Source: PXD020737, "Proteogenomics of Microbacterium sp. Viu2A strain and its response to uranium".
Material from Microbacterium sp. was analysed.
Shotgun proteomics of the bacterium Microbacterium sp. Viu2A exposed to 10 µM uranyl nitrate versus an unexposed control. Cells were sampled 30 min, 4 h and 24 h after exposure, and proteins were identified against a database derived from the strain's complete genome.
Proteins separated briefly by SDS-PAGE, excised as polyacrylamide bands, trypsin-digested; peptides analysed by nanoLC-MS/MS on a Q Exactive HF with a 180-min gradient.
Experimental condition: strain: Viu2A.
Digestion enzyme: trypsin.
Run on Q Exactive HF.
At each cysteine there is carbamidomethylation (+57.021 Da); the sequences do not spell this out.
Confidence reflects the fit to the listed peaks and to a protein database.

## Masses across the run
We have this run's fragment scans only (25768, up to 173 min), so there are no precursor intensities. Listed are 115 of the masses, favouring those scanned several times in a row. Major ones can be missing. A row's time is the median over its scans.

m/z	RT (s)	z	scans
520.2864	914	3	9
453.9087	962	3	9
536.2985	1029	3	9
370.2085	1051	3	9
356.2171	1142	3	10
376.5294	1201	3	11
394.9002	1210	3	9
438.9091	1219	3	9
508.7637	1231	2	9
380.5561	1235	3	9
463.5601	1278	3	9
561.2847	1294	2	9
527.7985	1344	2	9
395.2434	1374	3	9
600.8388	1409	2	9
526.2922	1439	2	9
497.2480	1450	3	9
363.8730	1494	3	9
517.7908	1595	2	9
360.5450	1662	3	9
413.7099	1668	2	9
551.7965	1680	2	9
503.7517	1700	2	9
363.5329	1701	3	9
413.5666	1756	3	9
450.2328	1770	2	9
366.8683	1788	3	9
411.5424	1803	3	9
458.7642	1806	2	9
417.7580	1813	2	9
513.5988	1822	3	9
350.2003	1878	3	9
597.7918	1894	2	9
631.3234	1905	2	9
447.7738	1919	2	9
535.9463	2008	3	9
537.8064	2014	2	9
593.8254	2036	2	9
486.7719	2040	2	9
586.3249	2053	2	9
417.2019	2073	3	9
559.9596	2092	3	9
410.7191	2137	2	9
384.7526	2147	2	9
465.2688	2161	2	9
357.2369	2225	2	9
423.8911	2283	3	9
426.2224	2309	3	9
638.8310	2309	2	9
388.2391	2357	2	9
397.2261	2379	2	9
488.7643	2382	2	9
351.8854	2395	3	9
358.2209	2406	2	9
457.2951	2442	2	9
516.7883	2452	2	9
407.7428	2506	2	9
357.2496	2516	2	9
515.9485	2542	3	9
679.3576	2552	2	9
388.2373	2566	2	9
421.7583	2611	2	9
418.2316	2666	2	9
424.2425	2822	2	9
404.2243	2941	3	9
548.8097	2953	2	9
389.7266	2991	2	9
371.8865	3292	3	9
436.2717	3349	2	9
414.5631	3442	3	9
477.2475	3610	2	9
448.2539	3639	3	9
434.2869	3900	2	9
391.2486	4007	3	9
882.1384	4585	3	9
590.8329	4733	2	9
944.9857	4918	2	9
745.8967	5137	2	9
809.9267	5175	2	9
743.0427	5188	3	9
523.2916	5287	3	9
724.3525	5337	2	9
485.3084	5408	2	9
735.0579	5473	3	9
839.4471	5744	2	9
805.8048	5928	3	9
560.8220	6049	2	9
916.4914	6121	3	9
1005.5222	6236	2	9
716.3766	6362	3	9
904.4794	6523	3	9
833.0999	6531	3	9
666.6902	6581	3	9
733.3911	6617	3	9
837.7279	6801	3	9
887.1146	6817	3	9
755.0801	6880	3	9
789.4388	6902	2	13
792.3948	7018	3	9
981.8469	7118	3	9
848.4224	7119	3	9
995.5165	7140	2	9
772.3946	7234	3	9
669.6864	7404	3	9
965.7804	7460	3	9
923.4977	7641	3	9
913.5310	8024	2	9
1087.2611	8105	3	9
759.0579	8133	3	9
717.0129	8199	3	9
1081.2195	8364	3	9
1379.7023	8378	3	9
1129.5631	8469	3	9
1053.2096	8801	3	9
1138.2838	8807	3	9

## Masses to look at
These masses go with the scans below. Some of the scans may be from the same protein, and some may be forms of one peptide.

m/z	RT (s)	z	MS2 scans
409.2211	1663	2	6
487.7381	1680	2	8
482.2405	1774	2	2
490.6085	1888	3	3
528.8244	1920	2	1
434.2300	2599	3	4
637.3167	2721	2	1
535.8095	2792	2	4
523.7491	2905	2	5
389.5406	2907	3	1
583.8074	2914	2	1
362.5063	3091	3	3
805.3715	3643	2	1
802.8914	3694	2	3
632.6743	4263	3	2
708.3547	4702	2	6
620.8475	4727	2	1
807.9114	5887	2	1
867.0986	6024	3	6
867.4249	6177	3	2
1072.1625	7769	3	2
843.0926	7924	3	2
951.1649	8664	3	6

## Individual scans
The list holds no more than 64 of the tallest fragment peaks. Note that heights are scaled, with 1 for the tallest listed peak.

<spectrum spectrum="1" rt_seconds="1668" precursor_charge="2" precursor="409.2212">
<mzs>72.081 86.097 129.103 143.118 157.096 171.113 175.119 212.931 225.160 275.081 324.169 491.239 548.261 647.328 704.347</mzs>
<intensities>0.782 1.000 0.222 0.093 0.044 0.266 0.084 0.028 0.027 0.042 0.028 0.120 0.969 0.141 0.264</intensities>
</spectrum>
Peak assignments:
ion	m/z
immonium V	72.081
immonium L/I	86.097
int(GV-CO)	129.103
a2	143.118
int(GV)	157.096
b2	171.113
y1	175.119
int(GGC)	275.081
y6^2+	324.169
y4	491.239
y5	548.261
y6	647.328
y7	704.347
Top hit: LGVGGCVR
Reliability: very high, 99%
Protein: Iron-sulfur cluster-binding protein, RIESKE family (F6W70_08500, A0A4Y4B5T9, Microbacterium maritypicum)

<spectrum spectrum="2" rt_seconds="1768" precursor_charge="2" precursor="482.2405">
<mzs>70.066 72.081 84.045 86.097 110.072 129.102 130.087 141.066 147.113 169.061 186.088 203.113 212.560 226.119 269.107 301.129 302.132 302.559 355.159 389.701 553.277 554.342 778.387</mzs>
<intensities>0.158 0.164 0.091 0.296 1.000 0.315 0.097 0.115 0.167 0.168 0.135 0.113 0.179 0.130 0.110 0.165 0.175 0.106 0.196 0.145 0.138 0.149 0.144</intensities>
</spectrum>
Peak assignments:
ion	m/z
immonium P	70.066
immonium Q-NH3	84.045
y1-H2O	129.102
y1-NH3	130.087
y1	147.113
b2-NH3	169.061
b2	186.088
y6^2+	389.701
y4	553.277
y6	778.387
Top hit: ANPQMFQK
Reliability: high, 90%
Protein: Ribosome recycling factor (frr, A0ACD4B1T8, Microbacterium maritypicum)

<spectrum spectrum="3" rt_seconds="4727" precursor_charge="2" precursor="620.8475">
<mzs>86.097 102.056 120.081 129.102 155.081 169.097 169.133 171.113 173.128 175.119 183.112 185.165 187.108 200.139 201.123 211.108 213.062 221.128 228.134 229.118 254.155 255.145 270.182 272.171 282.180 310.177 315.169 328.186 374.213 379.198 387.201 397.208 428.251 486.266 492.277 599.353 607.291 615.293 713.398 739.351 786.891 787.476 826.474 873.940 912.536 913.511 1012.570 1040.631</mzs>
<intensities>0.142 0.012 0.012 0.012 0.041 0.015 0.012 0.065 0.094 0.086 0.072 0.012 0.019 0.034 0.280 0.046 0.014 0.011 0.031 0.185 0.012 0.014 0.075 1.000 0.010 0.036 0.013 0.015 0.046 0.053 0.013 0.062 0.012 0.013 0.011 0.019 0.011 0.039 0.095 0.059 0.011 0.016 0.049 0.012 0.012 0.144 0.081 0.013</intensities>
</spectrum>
Peak assignments:
ion	m/z
immonium L/I	86.097
a1	102.056
int(VS-H2O)	169.097
y1	175.119
int(VS)	187.108
int(LN-CO)	200.139
a2	201.123
b2-H2O	211.108
int(LN)	228.134
b2	229.118
y2-NH3	255.145
y2	272.171
b3-H2O	310.177
b3	328.186
y3	387.201
b4-H2O	397.208
int(SLNL)	428.251
y4	486.266
y5	599.353
y6	713.398
y7	826.474
y8	913.511
y9	1012.570
Top hit: EVVSLNLVDPR
Reliability: very high, 99%
Protein: Amidinotransferase (F6W70_01740, A0A4Y4BAQ2, Microbacterium maritypicum)

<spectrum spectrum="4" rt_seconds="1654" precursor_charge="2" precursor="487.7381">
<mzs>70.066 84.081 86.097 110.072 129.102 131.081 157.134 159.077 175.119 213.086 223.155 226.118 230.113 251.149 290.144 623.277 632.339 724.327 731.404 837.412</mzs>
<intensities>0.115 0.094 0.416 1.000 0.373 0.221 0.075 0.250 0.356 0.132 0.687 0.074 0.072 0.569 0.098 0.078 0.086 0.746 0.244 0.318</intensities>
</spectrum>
Peak assignments:
ion	m/z
immonium L/I	86.097
immonium H	110.072
int(TG-CO)	131.081
int(TG)	159.077
y1	175.119
a2	223.155
b2	251.149
y2	290.144
y5	623.277
y6	724.327
y7	837.412
Top hit: HLTGFEDR
Reliability: very high, 99%
Protein: Chromosomal replication initiator protein DnaA (dnaA, A0ACD4B6B5, Microbacterium maritypicum)

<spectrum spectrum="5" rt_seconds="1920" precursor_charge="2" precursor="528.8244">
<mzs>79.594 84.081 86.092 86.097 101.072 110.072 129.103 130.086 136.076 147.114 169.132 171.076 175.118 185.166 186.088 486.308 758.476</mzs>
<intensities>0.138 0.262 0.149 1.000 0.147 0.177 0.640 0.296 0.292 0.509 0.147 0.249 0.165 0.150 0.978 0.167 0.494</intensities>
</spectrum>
Peak assignments:
ion	m/z
immonium K-NH3	84.081
immonium L/I	86.097
immonium Q	101.072
y1-H2O	129.103
y1-NH3	130.086
y1	147.114
b2	186.088
y6	758.476
Top hit: GQIKQELLK
Reliability: high, 90%
Protein: DEAD/DEAH box helicase (NMQ05_13525, A0ACD4B3P9, Microbacterium maritypicum)

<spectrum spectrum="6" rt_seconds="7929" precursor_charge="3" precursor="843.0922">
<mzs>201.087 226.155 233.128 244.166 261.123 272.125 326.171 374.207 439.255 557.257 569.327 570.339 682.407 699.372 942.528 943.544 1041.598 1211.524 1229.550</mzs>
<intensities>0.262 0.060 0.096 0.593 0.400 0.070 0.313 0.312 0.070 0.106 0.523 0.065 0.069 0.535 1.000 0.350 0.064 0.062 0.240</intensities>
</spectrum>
Peak assignments:
ion	m/z
b2	201.087
y2-H2O	226.155
int(PY-CO)	233.128
y2	244.166
int(PY)	261.123
b3	272.125
int(PID)	326.171
int(PYL)	374.207
int(LPID)	439.255
b6	557.257
y5	569.327
y6	682.407
int(PYLPID)	699.372
y8	942.528
y9	1041.598
b12	1229.550
Top hit: AEAEGVTVDDIEWAVPYLPIDPK
Reliability: high, 90%
Protein: 2-isopropylmalate synthase (leuA, A0AAJ5VDW3, Microbacterium maritypicum)

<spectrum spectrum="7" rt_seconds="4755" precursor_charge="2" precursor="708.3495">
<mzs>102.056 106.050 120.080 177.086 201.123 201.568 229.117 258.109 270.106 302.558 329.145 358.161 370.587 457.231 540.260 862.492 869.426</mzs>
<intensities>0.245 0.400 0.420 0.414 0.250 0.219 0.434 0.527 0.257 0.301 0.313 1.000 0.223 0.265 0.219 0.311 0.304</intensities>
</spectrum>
Peak assignments:
ion	m/z
immonium E	102.056
y1	106.050
y2	177.086
a2	201.123
b2	229.117
int(QE)	258.109
int(QEA)	329.145
b3	358.161
b4	457.231
b5-H2O	540.260
b8	869.426
Top hit: IDEVTDPVLQEAS
Reliability: very high, 99%
Protein: Iron-sulfur cluster-binding protein, RIESKE family (F6W70_08500, A0A4Y4B5T9, Microbacterium maritypicum)

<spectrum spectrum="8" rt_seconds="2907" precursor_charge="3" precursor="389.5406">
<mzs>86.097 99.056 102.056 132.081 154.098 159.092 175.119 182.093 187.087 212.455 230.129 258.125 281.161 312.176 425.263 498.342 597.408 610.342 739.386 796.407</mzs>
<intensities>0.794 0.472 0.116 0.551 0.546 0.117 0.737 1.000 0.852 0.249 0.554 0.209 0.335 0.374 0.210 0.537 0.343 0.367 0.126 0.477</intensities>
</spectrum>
Peak assignments:
ion	m/z
immonium L/I	86.097
immonium E	102.056
immonium W	159.092
y1	175.119
a2	230.129
b2	258.125
y2	312.176
y3	425.263
y5	610.342
y6	739.386
y7	796.407
Top hit: AWIGENAIHR
Reliability: very high, 99%
Protein: Succinyl-diaminopimelate desuccinylase (dapE, A0AAJ5V8N6, Microbacterium maritypicum)

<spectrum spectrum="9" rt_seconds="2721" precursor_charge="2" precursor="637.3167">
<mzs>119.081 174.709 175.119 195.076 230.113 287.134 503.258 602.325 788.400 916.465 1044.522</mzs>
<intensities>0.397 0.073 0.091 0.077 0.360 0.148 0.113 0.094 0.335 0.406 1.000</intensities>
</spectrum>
Peak assignments:
ion	m/z
y1	175.119
b2	230.113
b3	287.134
y4	503.258
y5	602.325
y6	788.400
y8	916.465
y10	1044.522
Top hit: TQGAGAWVEQAR
Reliability: very high, 99%
Protein: DivIVA domain-containing protein (PWF71_08850, A0AAJ5V8V8, Microbacterium maritypicum)

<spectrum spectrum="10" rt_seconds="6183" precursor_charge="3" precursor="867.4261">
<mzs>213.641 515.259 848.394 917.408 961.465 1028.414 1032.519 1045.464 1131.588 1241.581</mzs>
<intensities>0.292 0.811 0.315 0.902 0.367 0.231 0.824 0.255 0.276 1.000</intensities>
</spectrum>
Peak assignments:
ion	m/z
y5	515.259
b7	848.394
y9	917.408
b9	1032.519
y10	1045.464
b10	1131.588
y12	1241.581
Top hit: FYHLDTAIAVLDPVQGTEN[Deamidated]GGPER
Reliability: high, 90%
Protein: Amidinotransferase (F6W70_01740, A0A4Y4BAQ2, Microbacterium maritypicum)

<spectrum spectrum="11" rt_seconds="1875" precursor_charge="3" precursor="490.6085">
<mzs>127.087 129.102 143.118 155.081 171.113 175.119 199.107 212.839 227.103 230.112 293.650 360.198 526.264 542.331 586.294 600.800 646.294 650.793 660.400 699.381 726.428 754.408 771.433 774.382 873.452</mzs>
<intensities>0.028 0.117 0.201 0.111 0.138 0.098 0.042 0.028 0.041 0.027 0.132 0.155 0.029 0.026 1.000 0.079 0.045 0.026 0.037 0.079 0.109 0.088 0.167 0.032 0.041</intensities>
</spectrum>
Peak assignments:
ion	m/z
y1	175.119
int(PE-CO)	199.107
int(PE)	227.103
int(TQ)	230.112
y5^2+	293.650
y3	360.198
b5	542.331
y5	586.294
y6	699.381
b7-NH3	754.408
b7	771.433
Top hit: KVTVNTQIPEQGR
Reliability: high, 90%
Protein: Hemagglutinin (PWF71_10790, A0AAJ5SJY6, Microbacterium maritypicum)

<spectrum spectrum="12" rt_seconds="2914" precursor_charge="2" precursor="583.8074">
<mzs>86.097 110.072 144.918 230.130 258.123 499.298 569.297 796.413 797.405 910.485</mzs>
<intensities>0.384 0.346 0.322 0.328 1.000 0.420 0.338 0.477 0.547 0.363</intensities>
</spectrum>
Peak assignments:
ion	m/z
immonium L/I	86.097
immonium H	110.072
a2	230.130
b2	258.123
y7	796.413
Top hit: AWIGENAIHR
Reliability: low, 60%
Protein: Succinyl-diaminopimelate desuccinylase (dapE, A0AAJ5V8N6, Microbacterium maritypicum), if the peptide is right

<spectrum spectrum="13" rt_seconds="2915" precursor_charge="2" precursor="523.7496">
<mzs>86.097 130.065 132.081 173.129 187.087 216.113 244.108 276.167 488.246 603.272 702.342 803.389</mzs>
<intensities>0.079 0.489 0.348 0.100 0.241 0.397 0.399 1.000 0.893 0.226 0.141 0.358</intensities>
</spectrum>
Peak assignments:
ion	m/z
a2	216.113
b2	244.108
y2	276.167
y4	488.246
y5	603.272
y6	702.342
y7	803.389
Top hit: GWTVDPDTR
Reliability: very high, 99%
Protein: Hemagglutinin (PWF71_10790, A0AAJ5SJY6, Microbacterium maritypicum)

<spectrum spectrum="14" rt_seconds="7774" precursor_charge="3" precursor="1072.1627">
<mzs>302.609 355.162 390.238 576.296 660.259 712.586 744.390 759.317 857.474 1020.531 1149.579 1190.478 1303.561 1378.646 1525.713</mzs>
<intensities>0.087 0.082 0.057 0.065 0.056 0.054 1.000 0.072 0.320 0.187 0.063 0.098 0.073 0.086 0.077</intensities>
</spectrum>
Peak assignments:
ion	m/z
int(PAAD)	355.162
y4	390.238
y6	576.296
y8	744.390
b8	759.317
y9	857.474
y10	1020.531
y11	1149.579
b12	1190.478
b13	1303.561
y13	1378.646
y14	1525.713
Top hit: TDAEGGEVTSDQIWSIFNDEYLPAADTAAK
Reliability: high, 90%
Protein: 2-isopropylmalate synthase (leuA, A0AAJ5VDW3, Microbacterium maritypicum)

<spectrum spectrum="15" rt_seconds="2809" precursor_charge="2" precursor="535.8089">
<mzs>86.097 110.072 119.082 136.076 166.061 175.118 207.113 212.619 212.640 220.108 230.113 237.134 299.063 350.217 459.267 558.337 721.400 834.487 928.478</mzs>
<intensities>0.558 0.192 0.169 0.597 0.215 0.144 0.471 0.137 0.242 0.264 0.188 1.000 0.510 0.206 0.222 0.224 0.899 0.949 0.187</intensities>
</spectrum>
Peak assignments:
ion	m/z
immonium L/I	86.097
immonium H	110.072
immonium Y	136.076
y1	175.118
b2	237.134
b3	350.217
y5	459.267
y6	558.337
y7	721.400
y8	834.487
Top hit: VHLYVAGVGR
Reliability: very high, 99%
Protein: Hemagglutinin (PWF71_10790, A0AAJ5SJY6, Microbacterium maritypicum)

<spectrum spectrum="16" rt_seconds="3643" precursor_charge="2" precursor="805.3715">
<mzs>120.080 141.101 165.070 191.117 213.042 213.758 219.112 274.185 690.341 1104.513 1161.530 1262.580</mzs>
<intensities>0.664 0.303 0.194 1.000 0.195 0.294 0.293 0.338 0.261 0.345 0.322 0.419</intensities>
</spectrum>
Peak assignments:
ion	m/z
immonium F	120.080
a2	191.117
b2	219.112
y2	274.185
y6	690.341
y10	1104.513
y11	1161.530
y12	1262.580
Top hit: AFETGGDELTAEDVR
Reliability: high, 90%
Protein: DivIVA domain-containing protein (PWF71_08850, A0AAJ5V8V8, Microbacterium maritypicum)

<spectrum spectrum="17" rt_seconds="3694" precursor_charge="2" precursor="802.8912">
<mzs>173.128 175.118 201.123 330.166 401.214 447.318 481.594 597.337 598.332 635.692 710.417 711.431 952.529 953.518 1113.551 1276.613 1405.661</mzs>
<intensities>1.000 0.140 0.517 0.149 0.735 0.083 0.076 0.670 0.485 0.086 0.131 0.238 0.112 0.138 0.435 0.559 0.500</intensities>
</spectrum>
Peak assignments:
ion	m/z
a2	173.128
y1	175.118
b2	201.123
b3	330.166
y3	401.214
y5	597.337
y6	710.417
y8	952.529
Top hit: TVEYCNQLPVPER
Reliability: very high, 99%
Protein: 2-isopropylmalate synthase (leuA, A0AAJ5VDW3, Microbacterium maritypicum)

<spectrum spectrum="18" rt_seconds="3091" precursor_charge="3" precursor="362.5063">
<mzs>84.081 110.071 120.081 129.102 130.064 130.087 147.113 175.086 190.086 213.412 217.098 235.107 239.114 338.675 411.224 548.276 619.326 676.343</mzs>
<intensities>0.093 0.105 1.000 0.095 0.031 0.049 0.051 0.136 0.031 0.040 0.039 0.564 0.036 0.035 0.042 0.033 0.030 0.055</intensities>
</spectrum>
Peak assignments:
ion	m/z
immonium K-NH3	84.081
immonium H	110.071
immonium F	120.081
y1-H2O	129.102
y1-NH3	130.087
y1	147.113
a2	235.107
int(HT)	239.114
y6^2+	338.675
y3	411.224
y4	548.276
y5	619.326
y6	676.343
Top hit: DFFGAHTYK
Reliability: very high, 99%
Protein: 6-phosphogluconate dehydrogenase, decarboxylating (gndA, A0AAJ5VDA5, Microbacterium maritypicum)

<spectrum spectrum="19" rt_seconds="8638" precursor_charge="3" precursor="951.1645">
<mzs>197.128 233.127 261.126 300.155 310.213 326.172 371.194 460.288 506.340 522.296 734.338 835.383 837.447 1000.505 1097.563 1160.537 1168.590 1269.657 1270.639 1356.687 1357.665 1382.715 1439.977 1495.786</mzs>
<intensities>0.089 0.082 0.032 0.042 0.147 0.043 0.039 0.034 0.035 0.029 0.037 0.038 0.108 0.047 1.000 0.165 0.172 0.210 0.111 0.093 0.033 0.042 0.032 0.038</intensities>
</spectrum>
Peak assignments:
ion	m/z
int(PV)	197.128
b3	300.155
int(LPV)	310.213
int(PDL)	326.172
b4	371.194
y4	460.288
int(PDLPV)	522.296
b7	734.338
b8	835.383
y7	837.447
y8	1000.505
y9	1097.563
b11	1160.537
y10	1168.590
y11	1269.657
b13	1356.687
y12	1382.715
y13	1495.786
Top hit: IADAYAETPDLPVLLTAPYFTEAITR
Reliability: very high, 99%
Protein: 6-phosphogluconate dehydrogenase, decarboxylating (gndA, A0AAJ5VDA5, Microbacterium maritypicum)

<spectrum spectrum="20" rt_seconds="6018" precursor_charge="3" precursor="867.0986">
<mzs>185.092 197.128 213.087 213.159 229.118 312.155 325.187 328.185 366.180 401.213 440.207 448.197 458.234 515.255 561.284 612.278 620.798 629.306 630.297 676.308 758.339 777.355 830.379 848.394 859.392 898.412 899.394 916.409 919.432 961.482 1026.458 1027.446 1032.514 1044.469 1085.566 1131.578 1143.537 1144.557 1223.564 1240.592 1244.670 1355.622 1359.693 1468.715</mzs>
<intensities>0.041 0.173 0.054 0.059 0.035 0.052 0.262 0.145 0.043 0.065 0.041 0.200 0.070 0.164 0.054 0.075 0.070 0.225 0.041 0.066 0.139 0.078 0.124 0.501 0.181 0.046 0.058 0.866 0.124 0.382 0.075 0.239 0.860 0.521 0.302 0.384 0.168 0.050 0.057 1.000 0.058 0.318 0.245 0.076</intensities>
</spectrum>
Relative to scan 10, the neutral mass is about 0.98 Da lighter. Shared peaks include scan 10's b7, b9, b10 and y5. Moved by the same mass: scan 10's y9 to 916.409, y10 to 1044.469, y12 to 1240.592.
Peak assignments:
ion	m/z
int(DP-CO)	185.092
int(PV)	197.128
int(DP)	213.087
int(VL)	213.159
int(LD)	229.118
int(DPV)	312.155
int(PVQ)	325.187
int(VLD)	328.185
int(HLD)	366.180
y3	401.213
b3	448.197
y4	458.234
y5	515.255
b4	561.284
y6-NH3	612.278
y12^2+	620.798
y6	629.306
b5	676.308
y7	758.339
b6	777.355
b7-H2O	830.379
b7	848.394
y8	859.392
y9-H2O	898.412
y9-NH3	899.394
y9	916.409
b8	961.482
y10-H2O	1026.458
y10-NH3	1027.446
b9	1032.514
y10	1044.469
b10	1131.578
y11	1143.537
y12-NH3	1223.564
y12	1240.592
b11	1244.670
y13	1355.622
b12	1359.693
y14	1468.715
Top hit: FYHLDTAIAVLDPVQGTENGGPER
Reliability: very high, 99%
Protein: Amidinotransferase (F6W70_01740, A0A4Y4BAQ2, Microbacterium maritypicum)

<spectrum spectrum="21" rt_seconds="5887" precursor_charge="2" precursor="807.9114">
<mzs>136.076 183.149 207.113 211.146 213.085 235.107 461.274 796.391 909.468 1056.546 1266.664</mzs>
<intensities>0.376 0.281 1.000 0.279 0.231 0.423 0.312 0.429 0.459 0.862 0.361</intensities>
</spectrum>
Peak assignments:
ion	m/z
immonium Y	136.076
int(PL-CO)	183.149
a2	207.113
int(PL)	211.146
b2	235.107
y5	461.274
y8	796.391
y9	909.468
y10	1056.546
y12	1266.664
Top hit: AYNPLFIYGDSGLGK
Reliability: high, 90%
Protein: Chromosomal replication initiator protein DnaA (dnaA, A0ACD4B6B5, Microbacterium maritypicum)

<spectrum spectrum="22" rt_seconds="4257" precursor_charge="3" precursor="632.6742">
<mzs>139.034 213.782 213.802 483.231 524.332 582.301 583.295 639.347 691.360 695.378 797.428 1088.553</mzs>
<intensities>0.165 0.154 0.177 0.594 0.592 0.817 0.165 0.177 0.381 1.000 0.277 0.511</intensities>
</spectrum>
Peak assignments:
ion	m/z
b4	483.231
y4	524.332
b5	582.301
b6	695.378
y7	797.428
y10	1088.553
Top hit: RNPDVIIGSFSADHVIR
Reliability: high, 90%
Protein: Sugar phosphate nucleotidyltransferase (NMQ05_06225, A0ACD4B9V6, Microbacterium maritypicum)

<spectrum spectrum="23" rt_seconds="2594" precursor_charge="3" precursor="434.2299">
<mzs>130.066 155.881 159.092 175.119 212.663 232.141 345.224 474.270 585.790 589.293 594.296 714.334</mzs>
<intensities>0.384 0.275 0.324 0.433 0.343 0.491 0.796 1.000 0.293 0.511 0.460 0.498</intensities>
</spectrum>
Peak assignments:
ion	m/z
immonium W	159.092
y1	175.119
y2	232.141
y3	345.224
y4	474.270
y9-NH3^2+	585.790
y5	589.293
y9^2+	594.296
Top hit: IQRQWDEIGR
Reliability: very high, 99%
Protein: DNA repair ATPase (MLI01_19190, A0A4Y4B9R2, Microbacterium maritypicum)

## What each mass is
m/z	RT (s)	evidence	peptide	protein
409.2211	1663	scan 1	LGVGGCVR	Iron-sulfur cluster-binding protein, RIESKE family (A0A4Y4B5T9)
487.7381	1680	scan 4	HLTGFEDR	dnaA
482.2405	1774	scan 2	ANPQMFQK	frr
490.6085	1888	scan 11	KVTVNTQIPEQGR	Hemagglutinin (A0AAJ5SJY6)
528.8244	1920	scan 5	GQIKQELLK	DEAD/DEAH box helicase (A0ACD4B3P9)
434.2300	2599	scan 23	IQRQWDEIGR	DNA repair ATPase (A0A4Y4B9R2)
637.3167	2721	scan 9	TQGAGAWVEQAR	DivIVA domain-containing protein (A0AAJ5V8V8)
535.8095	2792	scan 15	VHLYVAGVGR	Hemagglutinin (A0AAJ5SJY6)
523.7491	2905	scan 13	GWTVDPDTR	Hemagglutinin (A0AAJ5SJY6)
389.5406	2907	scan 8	AWIGENAIHR	dapE
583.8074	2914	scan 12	AWIGENAIHR (uncertain)	dapE, if the peptide is right
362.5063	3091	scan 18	DFFGAHTYK	gndA
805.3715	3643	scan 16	AFETGGDELTAEDVR	DivIVA domain-containing protein (A0AAJ5V8V8)
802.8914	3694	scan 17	TVEYCNQLPVPER	leuA
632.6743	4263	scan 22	RNPDVIIGSFSADHVIR	Sugar phosphate nucleotidyltransferase (A0ACD4B9V6)
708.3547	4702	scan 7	IDEVTDPVLQEAS	Iron-sulfur cluster-binding protein, RIESKE family (A0A4Y4B5T9)
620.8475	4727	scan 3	EVVSLNLVDPR	Amidinotransferase (A0A4Y4BAQ2)
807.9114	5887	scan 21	AYNPLFIYGDSGLGK	dnaA
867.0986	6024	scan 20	FYHLDTAIAVLDPVQGTENGGPER	Amidinotransferase (A0A4Y4BAQ2)
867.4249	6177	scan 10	FYHLDTAIAVLDPVQGTEN[Deamidated]GGPER	Amidinotransferase (A0A4Y4BAQ2)
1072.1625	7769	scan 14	TDAEGGEVTSDQIWSIFNDEYLPAADTAAK	leuA
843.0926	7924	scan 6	AEAEGVTVDDIEWAVPYLPIDPK	leuA
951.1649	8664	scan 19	IADAYAETPDLPVLLTAPYFTEAITR	gndA

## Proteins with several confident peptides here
- Scans 1 and 7: 2 peptides of Iron-sulfur cluster-binding protein, RIESKE family (F6W70_08500, A0A4Y4B5T9, Microbacterium maritypicum). These scans cover residues 349-356 and 513-525 of its 525 residues.
- Scans 3, 10 and 20: 2 peptides of Amidinotransferase (F6W70_01740, A0A4Y4BAQ2, Microbacterium maritypicum). These scans cover residues 165-199 of its 292 residues.
- Scans 4 and 21: 2 peptides of Chromosomal replication initiator protein DnaA (dnaA, A0ACD4B6B5, Microbacterium maritypicum). These scans cover residues 158-172 and 268-275 of its 463 residues.
- Scans 6, 14 and 17: 3 peptides of 2-isopropylmalate synthase (leuA, A0AAJ5VDW3, Microbacterium maritypicum). These scans cover residues 319-331, 362-384 and 433-462 of its 584 residues.
- Scans 9 and 16: 2 peptides of DivIVA domain-containing protein (PWF71_08850, A0AAJ5V8V8, Microbacterium maritypicum). These scans cover residues 42-56 and 94-105 of its 192 residues.
- Scans 11, 13 and 15: 3 peptides of Hemagglutinin (PWF71_10790, A0AAJ5SJY6, Microbacterium maritypicum). These scans cover residues 604-616, 636-644 and 759-768 of its 938 residues.
- Scans 18 and 19: 2 peptides of 6-phosphogluconate dehydrogenase, decarboxylating (gndA, A0AAJ5VDA5, Microbacterium maritypicum). These scans cover residues 377-402 and 449-457 of its 482 residues.